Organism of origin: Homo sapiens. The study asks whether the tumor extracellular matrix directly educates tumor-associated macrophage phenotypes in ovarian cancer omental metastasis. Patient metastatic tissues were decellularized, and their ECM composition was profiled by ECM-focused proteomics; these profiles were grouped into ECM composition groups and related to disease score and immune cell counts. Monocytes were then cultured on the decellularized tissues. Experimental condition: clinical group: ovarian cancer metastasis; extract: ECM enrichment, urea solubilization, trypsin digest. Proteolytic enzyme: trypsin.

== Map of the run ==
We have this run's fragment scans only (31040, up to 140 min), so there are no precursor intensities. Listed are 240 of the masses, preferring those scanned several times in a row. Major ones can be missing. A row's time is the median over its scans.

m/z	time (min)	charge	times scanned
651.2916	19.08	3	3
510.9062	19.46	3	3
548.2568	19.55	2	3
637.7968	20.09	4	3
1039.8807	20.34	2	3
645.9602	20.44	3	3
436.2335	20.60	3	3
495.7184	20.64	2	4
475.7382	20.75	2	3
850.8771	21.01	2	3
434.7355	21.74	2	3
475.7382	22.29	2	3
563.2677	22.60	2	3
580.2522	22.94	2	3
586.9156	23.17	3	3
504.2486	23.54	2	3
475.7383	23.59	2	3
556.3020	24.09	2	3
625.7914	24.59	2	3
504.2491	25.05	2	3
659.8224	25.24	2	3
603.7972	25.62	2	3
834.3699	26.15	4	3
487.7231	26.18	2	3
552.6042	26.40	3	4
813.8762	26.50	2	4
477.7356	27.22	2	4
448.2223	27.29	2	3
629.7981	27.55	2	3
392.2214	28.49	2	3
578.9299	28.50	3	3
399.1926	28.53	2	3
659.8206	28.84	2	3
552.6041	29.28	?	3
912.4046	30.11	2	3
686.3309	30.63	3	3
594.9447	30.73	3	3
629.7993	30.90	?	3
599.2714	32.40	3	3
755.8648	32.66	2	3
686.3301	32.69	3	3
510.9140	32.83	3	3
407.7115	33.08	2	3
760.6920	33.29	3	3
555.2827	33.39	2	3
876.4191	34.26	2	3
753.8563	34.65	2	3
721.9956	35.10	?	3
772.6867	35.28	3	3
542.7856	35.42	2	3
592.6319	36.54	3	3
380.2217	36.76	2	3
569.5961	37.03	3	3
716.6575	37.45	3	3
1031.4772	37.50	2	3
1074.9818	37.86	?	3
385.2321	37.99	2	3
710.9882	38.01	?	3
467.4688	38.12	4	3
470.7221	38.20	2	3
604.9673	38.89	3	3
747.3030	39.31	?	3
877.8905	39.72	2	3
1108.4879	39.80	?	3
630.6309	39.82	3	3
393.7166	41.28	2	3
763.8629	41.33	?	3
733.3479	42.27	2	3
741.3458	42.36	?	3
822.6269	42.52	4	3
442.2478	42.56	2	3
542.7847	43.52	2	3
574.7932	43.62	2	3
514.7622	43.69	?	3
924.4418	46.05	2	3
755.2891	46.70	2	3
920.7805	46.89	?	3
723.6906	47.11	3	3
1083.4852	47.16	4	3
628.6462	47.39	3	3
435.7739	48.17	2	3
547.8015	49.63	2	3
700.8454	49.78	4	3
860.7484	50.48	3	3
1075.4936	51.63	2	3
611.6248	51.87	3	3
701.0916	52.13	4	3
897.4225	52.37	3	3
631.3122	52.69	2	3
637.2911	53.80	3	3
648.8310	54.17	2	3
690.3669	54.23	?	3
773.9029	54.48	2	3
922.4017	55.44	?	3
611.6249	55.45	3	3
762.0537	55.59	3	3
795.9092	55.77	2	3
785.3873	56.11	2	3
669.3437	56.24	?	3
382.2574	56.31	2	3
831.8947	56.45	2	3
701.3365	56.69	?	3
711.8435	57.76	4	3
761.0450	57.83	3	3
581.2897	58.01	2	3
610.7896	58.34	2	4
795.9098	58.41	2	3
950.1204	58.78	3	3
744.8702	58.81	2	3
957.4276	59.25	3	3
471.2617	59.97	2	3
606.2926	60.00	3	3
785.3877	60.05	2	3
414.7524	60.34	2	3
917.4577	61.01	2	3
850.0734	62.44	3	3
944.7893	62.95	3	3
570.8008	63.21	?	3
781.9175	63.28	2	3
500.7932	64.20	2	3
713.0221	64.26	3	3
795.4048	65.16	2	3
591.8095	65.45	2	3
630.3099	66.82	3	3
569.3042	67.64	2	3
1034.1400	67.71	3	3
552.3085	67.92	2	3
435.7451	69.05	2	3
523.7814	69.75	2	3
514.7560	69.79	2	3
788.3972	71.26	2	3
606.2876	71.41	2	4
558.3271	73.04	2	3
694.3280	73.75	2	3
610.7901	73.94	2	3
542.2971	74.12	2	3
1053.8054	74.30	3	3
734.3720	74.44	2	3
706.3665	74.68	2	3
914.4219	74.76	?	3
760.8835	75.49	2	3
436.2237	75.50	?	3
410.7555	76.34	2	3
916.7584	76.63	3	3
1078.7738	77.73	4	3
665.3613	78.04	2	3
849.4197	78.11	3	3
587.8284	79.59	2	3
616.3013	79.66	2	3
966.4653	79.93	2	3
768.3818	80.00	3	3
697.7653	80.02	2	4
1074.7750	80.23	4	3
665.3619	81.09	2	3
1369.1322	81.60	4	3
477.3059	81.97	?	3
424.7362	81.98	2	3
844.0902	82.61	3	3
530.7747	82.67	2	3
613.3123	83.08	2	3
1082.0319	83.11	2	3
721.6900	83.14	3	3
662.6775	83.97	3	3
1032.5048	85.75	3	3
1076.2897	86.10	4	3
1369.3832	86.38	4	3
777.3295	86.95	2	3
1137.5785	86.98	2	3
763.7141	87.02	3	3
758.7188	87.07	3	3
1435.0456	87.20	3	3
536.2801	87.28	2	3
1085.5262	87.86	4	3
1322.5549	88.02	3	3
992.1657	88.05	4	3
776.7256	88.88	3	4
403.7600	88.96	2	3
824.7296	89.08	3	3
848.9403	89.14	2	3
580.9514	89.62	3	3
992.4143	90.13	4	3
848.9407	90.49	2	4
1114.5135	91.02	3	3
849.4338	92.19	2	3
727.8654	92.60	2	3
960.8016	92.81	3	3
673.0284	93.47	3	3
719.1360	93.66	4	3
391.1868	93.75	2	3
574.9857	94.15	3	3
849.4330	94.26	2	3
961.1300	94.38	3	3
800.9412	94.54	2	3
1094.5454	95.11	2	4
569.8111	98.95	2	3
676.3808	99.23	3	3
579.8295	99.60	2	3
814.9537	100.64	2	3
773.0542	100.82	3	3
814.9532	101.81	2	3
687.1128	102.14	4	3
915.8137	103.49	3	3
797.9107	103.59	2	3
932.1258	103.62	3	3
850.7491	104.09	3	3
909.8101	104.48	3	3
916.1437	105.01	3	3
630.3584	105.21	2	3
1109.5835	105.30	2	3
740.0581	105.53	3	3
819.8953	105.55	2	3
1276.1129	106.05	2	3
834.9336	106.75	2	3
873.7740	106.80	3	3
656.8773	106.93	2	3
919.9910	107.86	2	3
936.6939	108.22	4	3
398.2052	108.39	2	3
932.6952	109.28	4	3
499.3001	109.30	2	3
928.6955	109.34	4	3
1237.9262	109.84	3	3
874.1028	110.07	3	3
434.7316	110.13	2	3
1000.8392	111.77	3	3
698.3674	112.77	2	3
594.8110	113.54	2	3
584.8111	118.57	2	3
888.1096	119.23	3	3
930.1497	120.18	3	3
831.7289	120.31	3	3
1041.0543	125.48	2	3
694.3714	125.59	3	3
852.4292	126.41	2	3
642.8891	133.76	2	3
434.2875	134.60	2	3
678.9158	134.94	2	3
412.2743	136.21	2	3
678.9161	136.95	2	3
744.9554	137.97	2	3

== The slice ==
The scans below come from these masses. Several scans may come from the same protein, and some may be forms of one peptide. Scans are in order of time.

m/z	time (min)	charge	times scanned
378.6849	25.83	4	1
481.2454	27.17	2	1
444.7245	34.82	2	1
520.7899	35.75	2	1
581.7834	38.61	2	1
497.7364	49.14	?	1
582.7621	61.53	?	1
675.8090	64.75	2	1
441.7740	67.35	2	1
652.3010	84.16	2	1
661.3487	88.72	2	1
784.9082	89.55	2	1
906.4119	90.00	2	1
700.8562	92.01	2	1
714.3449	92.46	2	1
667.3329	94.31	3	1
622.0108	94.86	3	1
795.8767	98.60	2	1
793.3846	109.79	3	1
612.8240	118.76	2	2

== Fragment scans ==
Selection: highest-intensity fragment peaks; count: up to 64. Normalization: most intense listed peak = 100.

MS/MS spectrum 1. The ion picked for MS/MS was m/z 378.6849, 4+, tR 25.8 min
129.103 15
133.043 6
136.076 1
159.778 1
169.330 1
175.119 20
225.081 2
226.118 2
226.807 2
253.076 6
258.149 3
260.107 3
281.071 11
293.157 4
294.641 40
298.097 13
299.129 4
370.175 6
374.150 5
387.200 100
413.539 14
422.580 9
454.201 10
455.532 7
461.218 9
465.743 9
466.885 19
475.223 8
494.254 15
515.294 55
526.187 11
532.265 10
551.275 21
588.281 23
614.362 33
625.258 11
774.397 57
Best hit: IC[+57.0215]HNGGVC[+57.0215]VKPDR - 99%
Protein: Latent-transforming growth factor beta-binding protein 4 (LTBP4, Q8N2S1)
Assignments:
129.103 15 ?
133.043 6 imm C(cam)
136.076 1 ?
159.778 1 ?
169.330 1 ?
175.119 20 y1
225.081 2 ?
226.118 2 ?
226.807 2 ?
253.076 6 ?
258.149 3 y4++
260.107 3 int(VC[+57.0215])
281.071 11 ?
293.157 4 ?
294.641 40 ?
298.097 13 int(C[+57.0215]H)
299.129 4 ?
370.175 6 y3-NH3
374.150 5 int(GGVC[+57.0215])
387.200 100 y3
413.539 14 y11+++
422.580 9 ?
454.201 10 ?
455.532 7 ?
461.218 9 ?
465.743 9 y8++
466.885 19 y12+++
475.223 8 ?
494.254 15 y9++
515.294 55 y4
526.187 11 ?
532.265 10 ?
551.275 21 y10++
588.281 23 ?
614.362 33 y5
625.258 11 ?
774.397 57 y6

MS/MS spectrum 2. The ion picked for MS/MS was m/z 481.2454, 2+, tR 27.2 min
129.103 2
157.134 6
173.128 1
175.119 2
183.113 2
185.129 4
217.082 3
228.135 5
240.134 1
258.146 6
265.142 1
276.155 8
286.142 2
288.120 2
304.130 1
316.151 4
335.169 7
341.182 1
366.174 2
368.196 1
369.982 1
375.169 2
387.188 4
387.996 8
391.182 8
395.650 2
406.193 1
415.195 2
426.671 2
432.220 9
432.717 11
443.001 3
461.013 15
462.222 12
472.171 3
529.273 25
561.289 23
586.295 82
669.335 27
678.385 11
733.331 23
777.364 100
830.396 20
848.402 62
Best hit: IASEVADEK - 99%
Protein: Glycerol-3-phosphate dehydrogenase [NAD(+)], cytoplasmic (GPD1, P21695)
Assignments:
129.103 2 y1-H2O
157.134 6 a2
173.128 1 ?
175.119 2 ?
183.113 2 ?
185.129 4 b2
217.082 3 int(SE)
228.135 5 ?
240.134 1 ?
258.146 6 y2-H2O
265.142 1 ?
276.155 8 y2
286.142 2 int(VAD)
288.120 2 int(ASE)
304.130 1 ?
316.151 4 int(SEV)
335.169 7 ?
341.182 1 ?
366.174 2 ?
368.196 1 ?
369.982 1 ?
375.169 2 ?
387.188 4 int(ASEV)
387.996 8 ?
391.182 8 y3
395.650 2 ?
406.193 1 ?
415.195 2 ?
426.671 2 ?
432.220 9 ?
432.717 11 ?
443.001 3 ?
461.013 15 ?
462.222 12 y4
472.171 3 ?
529.273 25 ?
561.289 23 y5
586.295 82 ?
669.335 27 ?
678.385 11 ?
733.331 23 ?
777.364 100 y7
830.396 20 y8-H2O
848.402 62 y8

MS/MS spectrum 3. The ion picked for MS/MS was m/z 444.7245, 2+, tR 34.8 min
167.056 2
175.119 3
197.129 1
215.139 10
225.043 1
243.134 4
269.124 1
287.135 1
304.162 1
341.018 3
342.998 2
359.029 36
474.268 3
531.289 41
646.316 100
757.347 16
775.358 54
Best hit: LEDGGLER - 99%
Protein: Epoxide hydrolase 1 (EPHX1, P07099)
Assignments:
167.056 2 ?
175.119 3 y1
197.129 1 ?
215.139 10 a2
225.043 1 ?
243.134 4 b2
269.124 1 ?
287.135 1 y2-NH3
304.162 1 y2
341.018 3 ?
342.998 2 ?
359.029 36 ?
474.268 3 y4
531.289 41 y5
646.316 100 y6
757.347 16 y7-H2O
775.358 54 y7

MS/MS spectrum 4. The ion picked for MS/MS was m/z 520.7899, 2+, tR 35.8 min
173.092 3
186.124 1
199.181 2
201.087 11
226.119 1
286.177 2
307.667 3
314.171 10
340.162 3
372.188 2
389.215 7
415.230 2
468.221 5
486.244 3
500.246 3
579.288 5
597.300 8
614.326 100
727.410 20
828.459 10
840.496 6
Best hit: AEIIPQNQK - 99%
Protein: ATP synthase peripheral stalk subunit d, mitochondrial (ATP5PD, O75947)
Assignments:
173.092 3 a2
186.124 1 ?
199.181 2 ?
201.087 11 b2
226.119 1 int(PQ)
286.177 2 a3
307.667 3 y5++
314.171 10 b3
340.162 3 int(PQN)
372.188 2 y3-NH3
389.215 7 y3
415.230 2 ?
468.221 5 int(PQNQ)
486.244 3 ?
500.246 3 y4-NH3
579.288 5 ?
597.300 8 y5-NH3
614.326 100 y5
727.410 20 y6
828.459 10 ?
840.496 6 y7

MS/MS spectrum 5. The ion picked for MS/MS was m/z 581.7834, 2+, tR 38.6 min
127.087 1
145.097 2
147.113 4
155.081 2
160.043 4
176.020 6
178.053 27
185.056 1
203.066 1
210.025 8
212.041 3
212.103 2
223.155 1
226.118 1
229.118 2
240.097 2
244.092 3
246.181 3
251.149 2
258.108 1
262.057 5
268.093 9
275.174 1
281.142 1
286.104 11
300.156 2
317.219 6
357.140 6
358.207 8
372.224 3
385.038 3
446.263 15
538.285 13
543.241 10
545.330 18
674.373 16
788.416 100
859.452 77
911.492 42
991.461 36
Best hit: DSTANEVEAVK - 99%
Protein: Protein disulfide-isomerase (P4HB, P07237)
Assignments:
127.087 1 ?
145.097 2 ?
147.113 4 y1
155.081 2 ?
160.043 4 ?
176.020 6 ?
178.053 27 ?
185.056 1 b2-H2O
203.066 1 b2
210.025 8 ?
212.041 3 ?
212.103 2 ?
223.155 1 ?
226.118 1 ?
229.118 2 int(EV)
240.097 2 ?
244.092 3 int(NE)
246.181 3 y2
251.149 2 ?
258.108 1 ?
262.057 5 ?
268.093 9 ?
275.174 1 ?
281.142 1 ?
286.104 11 b3-H2O
300.156 2 int(VEA)
317.219 6 y3
357.140 6 b4-H2O
358.207 8 ?
372.224 3 ?
385.038 3 ?
446.263 15 y4
538.285 13 ?
543.241 10 ?
545.330 18 y5
674.373 16 y6
788.416 100 y7
859.452 77 y8
911.492 42 ?
991.461 36 ?

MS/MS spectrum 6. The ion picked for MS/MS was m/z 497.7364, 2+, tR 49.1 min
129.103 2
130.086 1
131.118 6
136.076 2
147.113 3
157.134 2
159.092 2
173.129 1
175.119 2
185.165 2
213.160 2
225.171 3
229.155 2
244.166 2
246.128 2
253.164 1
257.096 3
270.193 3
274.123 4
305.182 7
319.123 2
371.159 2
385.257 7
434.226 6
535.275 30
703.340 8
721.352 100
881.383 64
Best hit: LC[+57.0215]WTESAK - 99%
Protein: Amine oxidase [flavin-containing] B (MAOB, P27338)
Assignments:
129.103 2 y1-H2O
130.086 1 y1-NH3
131.118 6 ?
136.076 2 ?
147.113 3 y1
157.134 2 ?
159.092 2 imm W
173.129 1 ?
175.119 2 ?
185.165 2 ?
213.160 2 ?
225.171 3 ?
229.155 2 ?
244.166 2 ?
246.128 2 a2
253.164 1 ?
257.096 3 ?
270.193 3 ?
274.123 4 b2
305.182 7 y3
319.123 2 ?
371.159 2 ?
385.257 7 ?
434.226 6 y4
535.275 30 y5
703.340 8 y6-H2O
721.352 100 y6
881.383 64 y7

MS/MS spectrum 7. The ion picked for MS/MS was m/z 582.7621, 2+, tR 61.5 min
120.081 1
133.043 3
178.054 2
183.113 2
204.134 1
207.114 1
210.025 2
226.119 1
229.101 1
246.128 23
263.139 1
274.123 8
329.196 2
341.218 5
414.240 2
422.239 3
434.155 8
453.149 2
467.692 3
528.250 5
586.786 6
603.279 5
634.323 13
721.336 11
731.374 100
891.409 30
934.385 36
Best hit: C[+57.0215]LC[+57.0215]PPDFAGK - 99%
Protein: Latent-transforming growth factor beta-binding protein 4 (LTBP4, Q8N2S1)
Assignments:
120.081 1 imm F
133.043 3 a1
178.054 2 ?
183.113 2 ?
204.134 1 y2
207.114 1 ?
210.025 2 ?
226.119 1 ?
229.101 1 ?
246.128 23 a2
263.139 1 ?
274.123 8 b2
329.196 2 ?
341.218 5 ?
414.240 2 ?
422.239 3 y4
434.155 8 b3
453.149 2 ?
467.692 3 ?
528.250 5 int(PPDFA)
586.786 6 ?
603.279 5 ?
634.323 13 y6
721.336 11 ?
731.374 100 y7
891.409 30 y8
934.385 36 ?

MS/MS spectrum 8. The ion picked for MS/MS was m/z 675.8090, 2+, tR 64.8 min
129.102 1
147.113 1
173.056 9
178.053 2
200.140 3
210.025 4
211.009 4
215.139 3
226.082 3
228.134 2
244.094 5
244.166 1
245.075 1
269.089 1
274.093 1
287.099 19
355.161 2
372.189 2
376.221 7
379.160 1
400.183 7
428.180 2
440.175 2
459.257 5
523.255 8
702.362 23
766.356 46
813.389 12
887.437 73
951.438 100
Best hit: [+43.0058]-ENLGQGWM[+15.9949]TQK - 90%
Protein: Epoxide hydrolase 1 (EPHX1, P07099)
Assignments:
129.102 1 y1-H2O
147.113 1 y1
173.056 9 b1
178.053 2 ?
200.140 3 int(NL-CO)
210.025 4 ?
211.009 4 ?
215.139 3 ?
226.082 3 ?
228.134 2 int(NL)
244.094 5 ?
244.166 1 ?
245.075 1 ?
269.089 1 b2-H2O
274.093 1 ?
287.099 19 b2
355.161 2 ?
372.189 2 a3
376.221 7 y3
379.160 1 ?
400.183 7 b3
428.180 2 ?
440.175 2 b4-NH3
459.257 5 y4-CH4SO
523.255 8 y4
702.362 23 y6-CH4SO
766.356 46 y6
813.389 12 ?
887.437 73 y8-CH4SO
951.438 100 y8

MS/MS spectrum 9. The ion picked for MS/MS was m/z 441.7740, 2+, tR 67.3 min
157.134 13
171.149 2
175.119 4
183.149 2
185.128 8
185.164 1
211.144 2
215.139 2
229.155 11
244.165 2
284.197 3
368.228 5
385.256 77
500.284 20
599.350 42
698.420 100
Best hit: AIVVDPLR - 99%
Protein: Prolow-density lipoprotein receptor-related protein 1 (LRP1, Q07954)
Assignments:
157.134 13 a2
171.149 2 ?
175.119 4 y1
183.149 2 int(PL-CO)
185.128 8 b2
185.164 1 ?
211.144 2 int(PL)
215.139 2 ?
229.155 11 ?
244.165 2 ?
284.197 3 b3
368.228 5 y3-NH3
385.256 77 y3
500.284 20 y4
599.350 42 y5
698.420 100 y6

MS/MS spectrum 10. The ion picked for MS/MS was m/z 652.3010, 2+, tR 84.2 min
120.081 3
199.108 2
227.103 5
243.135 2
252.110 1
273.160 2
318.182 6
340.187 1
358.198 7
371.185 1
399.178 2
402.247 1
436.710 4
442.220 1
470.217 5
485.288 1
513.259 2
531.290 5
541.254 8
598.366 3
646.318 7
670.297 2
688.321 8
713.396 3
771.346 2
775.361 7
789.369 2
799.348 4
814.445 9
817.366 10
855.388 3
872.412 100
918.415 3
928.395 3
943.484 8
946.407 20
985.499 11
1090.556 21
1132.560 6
Best hit: GGHFAAFEEPEL - 99%
Protein: Epoxide hydrolase 1 (EPHX1, P07099)
Assignments:
120.081 3 imm F
199.108 2 ?
227.103 5 ?
243.135 2 y2-H2O
252.110 1 b3
273.160 2 ?
318.182 6 ?
340.187 1 y3-H2O
358.198 7 y3
371.185 1 a4
399.178 2 b4
402.247 1 ?
436.710 4 ?
442.220 1 a5
470.217 5 b5
485.288 1 ?
513.259 2 a6
531.290 5 ?
541.254 8 b6
598.366 3 ?
646.318 7 ?
670.297 2 ?
688.321 8 b7
713.396 3 ?
771.346 2 ?
775.361 7 ?
789.369 2 a8
799.348 4 b8-H2O
814.445 9 ?
817.366 10 b8
855.388 3 ?
872.412 100 ?
918.415 3 a9
928.395 3 b9-H2O
943.484 8 ?
946.407 20 b9
985.499 11 ?
1090.556 21 ?
1132.560 6 ?

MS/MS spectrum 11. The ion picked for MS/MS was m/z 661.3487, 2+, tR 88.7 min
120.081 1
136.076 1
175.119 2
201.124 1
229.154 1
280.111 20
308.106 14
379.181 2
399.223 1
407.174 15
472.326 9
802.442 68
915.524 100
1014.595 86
Best hit: C[+57.0215]FVLSQDLAIR - 99%
Protein: Integrin alpha-7 (ITGA7, Q13683)
Assignments:
120.081 1 imm F
136.076 1 ?
175.119 2 y1
201.124 1 int(LS)
229.154 1 ?
280.111 20 a2
308.106 14 b2
379.181 2 a3
399.223 1 ?
407.174 15 b3
472.326 9 y4
802.442 68 y7
915.524 100 y8
1014.595 86 y9

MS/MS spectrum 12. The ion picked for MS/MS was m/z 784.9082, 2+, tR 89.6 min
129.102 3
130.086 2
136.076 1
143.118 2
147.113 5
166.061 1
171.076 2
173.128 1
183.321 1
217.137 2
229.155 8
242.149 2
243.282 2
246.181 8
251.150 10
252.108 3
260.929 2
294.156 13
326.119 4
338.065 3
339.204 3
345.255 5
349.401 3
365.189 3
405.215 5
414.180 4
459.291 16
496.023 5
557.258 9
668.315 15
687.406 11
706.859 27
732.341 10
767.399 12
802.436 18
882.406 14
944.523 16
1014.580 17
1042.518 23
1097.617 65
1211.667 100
Best hit: [+43.0058]-LHNM[+15.9949]IVDLDNVVK - 90%
Protein: MICOS complex subunit MIC60 (IMMT, Q16891)
Assignments:
129.102 3 a1
130.086 2 y1-NH3
136.076 1 ?
143.118 2 ?
147.113 5 y1
166.061 1 ?
171.076 2 ?
173.128 1 ?
183.321 1 ?
217.137 2 ?
229.155 8 y2-NH3
242.149 2 ?
243.282 2 ?
246.181 8 y2
251.150 10 ?
252.108 3 ?
260.929 2 ?
294.156 13 b2
326.119 4 ?
338.065 3 ?
339.204 3 ?
345.255 5 y3
349.401 3 ?
365.189 3 ?
405.215 5 ?
414.180 4 ?
459.291 16 y4
496.023 5 ?
557.258 9 ?
668.315 15 b5
687.406 11 y6
706.859 27 y12++
732.341 10 ?
767.399 12 b6
802.436 18 y7
882.406 14 b7
944.523 16 ?
1014.580 17 y9
1042.518 23 ?
1097.617 65 y10-CH4SO
1211.667 100 y11-CH4SO

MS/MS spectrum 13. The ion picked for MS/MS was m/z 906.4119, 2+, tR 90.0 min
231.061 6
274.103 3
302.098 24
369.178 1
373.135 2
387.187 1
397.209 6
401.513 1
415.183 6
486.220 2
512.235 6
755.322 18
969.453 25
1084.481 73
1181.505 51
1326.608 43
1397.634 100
Best hit: DDAIAELDTLNEDSYK - 99%
Protein: 14-3-3 protein gamma (YWHAG, P61981) (or a close relative)
Assignments:
231.061 6 b2
274.103 3 a3
302.098 24 b3
369.178 1 ?
373.135 2 ?
387.187 1 a4
397.209 6 y3
401.513 1 ?
415.183 6 b4
486.220 2 b5
512.235 6 y4
755.322 18 y6
969.453 25 y8
1084.481 73 y9
1181.505 51 ?
1326.608 43 y11
1397.634 100 y12

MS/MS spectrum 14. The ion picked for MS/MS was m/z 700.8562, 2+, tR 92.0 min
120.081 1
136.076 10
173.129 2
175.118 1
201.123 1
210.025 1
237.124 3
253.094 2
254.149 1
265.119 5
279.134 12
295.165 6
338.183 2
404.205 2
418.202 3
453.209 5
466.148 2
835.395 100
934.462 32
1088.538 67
Best hit: SLHDPDGLVATYI - 99%
Protein: Adipocyte plasma membrane-associated protein (APMAP, Q9HDC9)
Assignments:
120.081 1 ?
136.076 10 imm Y
173.129 2 a2
175.118 1 ?
201.123 1 b2
210.025 1 ?
237.124 3 int(TY-CO)
253.094 2 int(HD)
254.149 1 ?
265.119 5 int(TY)
279.134 12 ?
295.165 6 y2
338.183 2 b3
404.205 2 ?
418.202 3 b8++
453.209 5 b4
466.148 2 ?
835.395 100 b8
934.462 32 b9
1088.538 67 b11-H2O

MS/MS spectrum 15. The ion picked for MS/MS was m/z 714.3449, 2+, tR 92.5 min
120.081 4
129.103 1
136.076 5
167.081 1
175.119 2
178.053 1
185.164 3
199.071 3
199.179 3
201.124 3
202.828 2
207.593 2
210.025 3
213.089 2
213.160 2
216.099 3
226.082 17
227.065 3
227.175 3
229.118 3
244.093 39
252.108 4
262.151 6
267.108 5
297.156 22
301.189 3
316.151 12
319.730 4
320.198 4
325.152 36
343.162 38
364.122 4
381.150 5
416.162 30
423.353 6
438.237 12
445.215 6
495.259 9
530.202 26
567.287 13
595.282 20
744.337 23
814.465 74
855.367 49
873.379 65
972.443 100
Best hit: ENVLVETLNHEM - 99%
Protein: Amine oxidase [flavin-containing] B (MAOB, P27338)
Assignments:
120.081 4 ?
129.103 1 ?
136.076 5 ?
167.081 1 ?
175.119 2 ?
178.053 1 ?
185.164 3 int(VL-CO)
199.071 3 ?
199.179 3 ?
201.124 3 int(VE-CO)
202.828 2 ?
207.593 2 ?
210.025 3 ?
213.089 2 ?
213.160 2 int(VL)
216.099 3 a2
226.082 17 b2-H2O
227.065 3 b2-NH3
227.175 3 ?
229.118 3 int(VE)
244.093 39 b2
252.108 4 int(NH)
262.151 6 ?
267.108 5 int(HE)
297.156 22 ?
301.189 3 ?
316.151 12 ?
319.730 4 ?
320.198 4 ?
325.152 36 b3-H2O
343.162 38 b3
364.122 4 ?
381.150 5 int(NHE)
416.162 30 y3
423.353 6 ?
438.237 12 b4-H2O
445.215 6 ?
495.259 9 ?
530.202 26 y4
567.287 13 ?
595.282 20 ?
744.337 23 y6
814.465 74 ?
855.367 49 y7-H2O
873.379 65 y7
972.443 100 y8

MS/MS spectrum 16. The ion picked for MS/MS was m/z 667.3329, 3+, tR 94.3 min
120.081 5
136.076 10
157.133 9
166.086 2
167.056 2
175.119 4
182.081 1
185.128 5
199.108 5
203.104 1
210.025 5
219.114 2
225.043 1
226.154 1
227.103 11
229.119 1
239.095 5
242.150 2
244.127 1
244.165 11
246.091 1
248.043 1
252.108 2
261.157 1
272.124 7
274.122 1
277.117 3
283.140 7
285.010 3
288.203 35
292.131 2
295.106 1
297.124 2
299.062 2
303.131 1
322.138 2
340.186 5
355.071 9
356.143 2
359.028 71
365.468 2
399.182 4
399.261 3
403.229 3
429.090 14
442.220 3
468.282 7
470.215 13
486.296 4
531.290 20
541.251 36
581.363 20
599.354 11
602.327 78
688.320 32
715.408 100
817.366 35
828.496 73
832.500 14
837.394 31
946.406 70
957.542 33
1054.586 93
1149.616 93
Relative to scan 10, this peptide measures about 696.39 Da heavier. Recurring here: that scan's b3, b4, b5, b6, b7, b8 and b9. Shifted by that mass: that scan's y3 to 1054.586 (y9 here).
Best hit: GGHFAAFEEPELLAQDIR - 99%
Protein: Epoxide hydrolase 1 (EPHX1, P07099)
Assignments:
120.081 5 imm F
136.076 10 ?
157.133 9 int(LA-CO)
166.086 2 ?
167.056 2 ?
175.119 4 y1
182.081 1 ?
185.128 5 int(LA)
199.108 5 int(EP-CO)
203.104 1 ?
210.025 5 ?
219.114 2 int(FA)
225.043 1 ?
226.154 1 ?
227.103 11 int(EP)
229.119 1 int(DI)
239.095 5 ?
242.150 2 ?
244.127 1 ?
244.165 11 ?
246.091 1 ?
248.043 1 ?
252.108 2 b3
261.157 1 ?
272.124 7 ?
274.122 1 ?
277.117 3 int(FE)
283.140 7 ?
285.010 3 ?
288.203 35 y2
292.131 2 ?
295.106 1 ?
297.124 2 ?
299.062 2 ?
303.131 1 ?
322.138 2 ?
340.186 5 int(PEL)
355.071 9 ?
356.143 2 int(EEP)
359.028 71 ?
365.468 2 ?
399.182 4 b4
399.261 3 ?
403.229 3 y3
429.090 14 ?
442.220 3 a5
468.282 7 ?
470.215 13 b5
486.296 4 ?
531.290 20 y4
541.251 36 b6
581.363 20 ?
599.354 11 ?
602.327 78 y5
688.320 32 b7
715.408 100 y6
817.366 35 b8
828.496 73 y7
832.500 14 ?
837.394 31 ?
946.406 70 b9
957.542 33 y8
1054.586 93 y9
1149.616 93 ?

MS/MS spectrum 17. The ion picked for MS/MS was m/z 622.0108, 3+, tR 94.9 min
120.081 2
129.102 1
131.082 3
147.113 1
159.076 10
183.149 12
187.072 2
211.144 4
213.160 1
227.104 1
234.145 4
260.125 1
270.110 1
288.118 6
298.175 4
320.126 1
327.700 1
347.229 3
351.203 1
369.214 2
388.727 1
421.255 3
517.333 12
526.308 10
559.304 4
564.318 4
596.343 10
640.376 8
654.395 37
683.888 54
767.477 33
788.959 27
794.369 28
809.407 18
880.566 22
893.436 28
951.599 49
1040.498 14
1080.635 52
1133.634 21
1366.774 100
Best hit: TGEPISAQEALLHGLLSK - 99%
Protein: Enoyl-CoA hydratase domain-containing protein 3, mitochondrial (ECHDC3, Q96DC8)
Assignments:
120.081 2 ?
129.102 1 y1-H2O
131.082 3 a2
147.113 1 y1
159.076 10 b2
183.149 12 int(PI-CO)
187.072 2 int(GE)
211.144 4 int(PI)
213.160 1 ?
227.104 1 int(EP)
234.145 4 y2
260.125 1 a3
270.110 1 b3-H2O
288.118 6 b3
298.175 4 int(PIS)
320.126 1 ?
327.700 1 y6++
347.229 3 y3
351.203 1 ?
369.214 2 int(PISA)
388.727 1 ?
421.255 3 int(LLHG)
517.333 12 y5
526.308 10 y15+++
559.304 4 ?
564.318 4 ?
596.343 10 y11-NH3++
640.376 8 y12++
654.395 37 y6
683.888 54 y13++
767.477 33 y7
788.959 27 y15++
794.369 28 ?
809.407 18 ?
880.566 22 y8
893.436 28 ?
951.599 49 y9
1040.498 14 ?
1080.635 52 y10
1133.634 21 ?
1366.774 100 y13

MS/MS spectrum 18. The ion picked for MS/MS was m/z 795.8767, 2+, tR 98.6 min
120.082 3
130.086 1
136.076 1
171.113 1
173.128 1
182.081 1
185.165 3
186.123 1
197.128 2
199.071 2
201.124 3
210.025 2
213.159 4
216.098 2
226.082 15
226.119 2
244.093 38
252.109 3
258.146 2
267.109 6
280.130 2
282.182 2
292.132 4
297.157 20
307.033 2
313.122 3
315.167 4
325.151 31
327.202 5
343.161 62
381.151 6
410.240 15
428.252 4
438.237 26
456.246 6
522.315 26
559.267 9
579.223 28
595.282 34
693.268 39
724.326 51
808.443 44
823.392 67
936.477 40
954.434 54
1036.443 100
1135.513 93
Compared with scan 15, the neutral mass is about 163.06 Da heavier. The peaks in common include that scan's b2 and b3. Moved by the same mass: that scan's y3 to 579.223 (y4 here), y4 to 693.268 (y5 here), y7 to 1036.443 (y8 here), y8 to 1135.513 (y9 here).
Best hit: ENVLVETLNHEMY - 99%
Protein: Amine oxidase [flavin-containing] B (MAOB, P27338)
Assignments:
120.082 3 ?
130.086 1 ?
136.076 1 imm Y
171.113 1 ?
173.128 1 ?
182.081 1 y1
185.165 3 int(VL-CO)
186.123 1 ?
197.128 2 ?
199.071 2 ?
201.124 3 ?
210.025 2 ?
213.159 4 int(VL)
216.098 2 a2
226.082 15 b2-H2O
226.119 2 ?
244.093 38 b2
252.109 3 int(NH)
258.146 2 ?
267.109 6 int(HE)
280.130 2 ?
282.182 2 ?
292.132 4 ?
297.157 20 ?
307.033 2 ?
313.122 3 y2
315.167 4 a3
325.151 31 b3-H2O
327.202 5 int(NVL)
343.161 62 b3
381.151 6 int(NHE)
410.240 15 ?
428.252 4 a4
438.237 26 b4-H2O
456.246 6 b4
522.315 26 ?
559.267 9 ?
579.223 28 y4
595.282 34 ?
693.268 39 y5
724.326 51 ?
808.443 44 ?
823.392 67 ?
936.477 40 ?
954.434 54 ?
1036.443 100 y8
1135.513 93 y9

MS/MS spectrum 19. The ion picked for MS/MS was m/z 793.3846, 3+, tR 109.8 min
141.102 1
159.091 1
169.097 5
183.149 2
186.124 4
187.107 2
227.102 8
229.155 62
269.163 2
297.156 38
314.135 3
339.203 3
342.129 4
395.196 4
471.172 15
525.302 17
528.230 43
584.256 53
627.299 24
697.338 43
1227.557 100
Best hit: IPEDEIWQSEPESVDVPAQPI - 90%
Protein: Amine oxidase [flavin-containing] B (MAOB, P27338)
Assignments:
141.102 1 int(PA-CO)
159.091 1 imm W
169.097 5 int(PA)
183.149 2 a2
186.124 4 ?
187.107 2 int(SV)
227.102 8 int(PE)
229.155 62 y2
269.163 2 ?
297.156 38 int(PAQ)
314.135 3 int(SEP)
339.203 3 y3-H2O
342.129 4 int(PED)
395.196 4 ?
471.172 15 int(PEDE)
525.302 17 y5
528.230 43 int(PESVD)
584.256 53 b5
627.299 24 int(PESVDV)
697.338 43 b6
1227.557 100 b10

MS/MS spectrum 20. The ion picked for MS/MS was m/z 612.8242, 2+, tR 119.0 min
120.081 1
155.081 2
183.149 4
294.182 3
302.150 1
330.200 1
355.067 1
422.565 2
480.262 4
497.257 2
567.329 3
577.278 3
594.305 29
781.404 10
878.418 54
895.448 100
Best hit: GPFPPVWNPIT - 75%
Protein: Amine oxidase [flavin-containing] B (MAOB, P27338), if the peptide is right
Assignments:
120.081 1 imm F
155.081 2 b2
183.149 4 ?
294.182 3 int(PPV)
302.150 1 b3
330.200 1 y3
355.067 1 ?
422.565 2 ?
480.262 4 int(PPVW)
497.257 2 ?
567.329 3 ?
577.278 3 ?
594.305 29 int(PPVWN)
781.404 10 b7
878.418 54 b8-NH3
895.448 100 b8

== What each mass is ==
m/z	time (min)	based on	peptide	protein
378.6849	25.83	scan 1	IC[+57.0215]HNGGVC[+57.0215]VKPDR	LTBP4
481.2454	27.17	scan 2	IASEVADEK	GPD1
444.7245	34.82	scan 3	LEDGGLER	EPHX1
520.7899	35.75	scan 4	AEIIPQNQK	ATP5PD
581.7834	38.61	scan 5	DSTANEVEAVK	P4HB
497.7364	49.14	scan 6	LC[+57.0215]WTESAK	MAOB
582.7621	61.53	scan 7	C[+57.0215]LC[+57.0215]PPDFAGK	LTBP4
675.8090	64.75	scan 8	[+43.0058]-ENLGQGWM[+15.9949]TQK	EPHX1
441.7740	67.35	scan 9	AIVVDPLR	LRP1
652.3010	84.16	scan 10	GGHFAAFEEPEL	EPHX1
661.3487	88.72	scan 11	C[+57.0215]FVLSQDLAIR	ITGA7
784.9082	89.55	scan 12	[+43.0058]-LHNM[+15.9949]IVDLDNVVK	IMMT
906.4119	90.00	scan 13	DDAIAELDTLNEDSYK	YWHAG (or a close relative)
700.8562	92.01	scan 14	SLHDPDGLVATYI	APMAP
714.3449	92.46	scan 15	ENVLVETLNHEM	MAOB
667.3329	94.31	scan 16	GGHFAAFEEPELLAQDIR	EPHX1
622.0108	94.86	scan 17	TGEPISAQEALLHGLLSK	ECHDC3
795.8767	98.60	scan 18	ENVLVETLNHEMY	MAOB
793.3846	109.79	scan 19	IPEDEIWQSEPESVDVPAQPI	MAOB
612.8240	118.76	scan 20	GPFPPVWNPIT (uncertain)	MAOB, if the peptide is right

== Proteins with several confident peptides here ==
- Scans 1 and 7: 2 peptides of Latent-transforming growth factor beta-binding protein 4 (LTBP4, Q8N2S1). These scans cover residues 156-178 of its 1624 residues.
- Scans 3, 8, 10 and 16: 4 peptides of Epoxide hydrolase 1 (EPHX1, P07099). These scans cover residues 340-347, 376-386 and 429-446 of its 455 residues.
- Scans 6, 15, 18 and 19: 4 peptides of Amine oxidase [flavin-containing] B (MAOB, P27338). These scans cover residues 155-162, 243-255 and 457-477 of its 520 residues. Scan 20 may belong here too.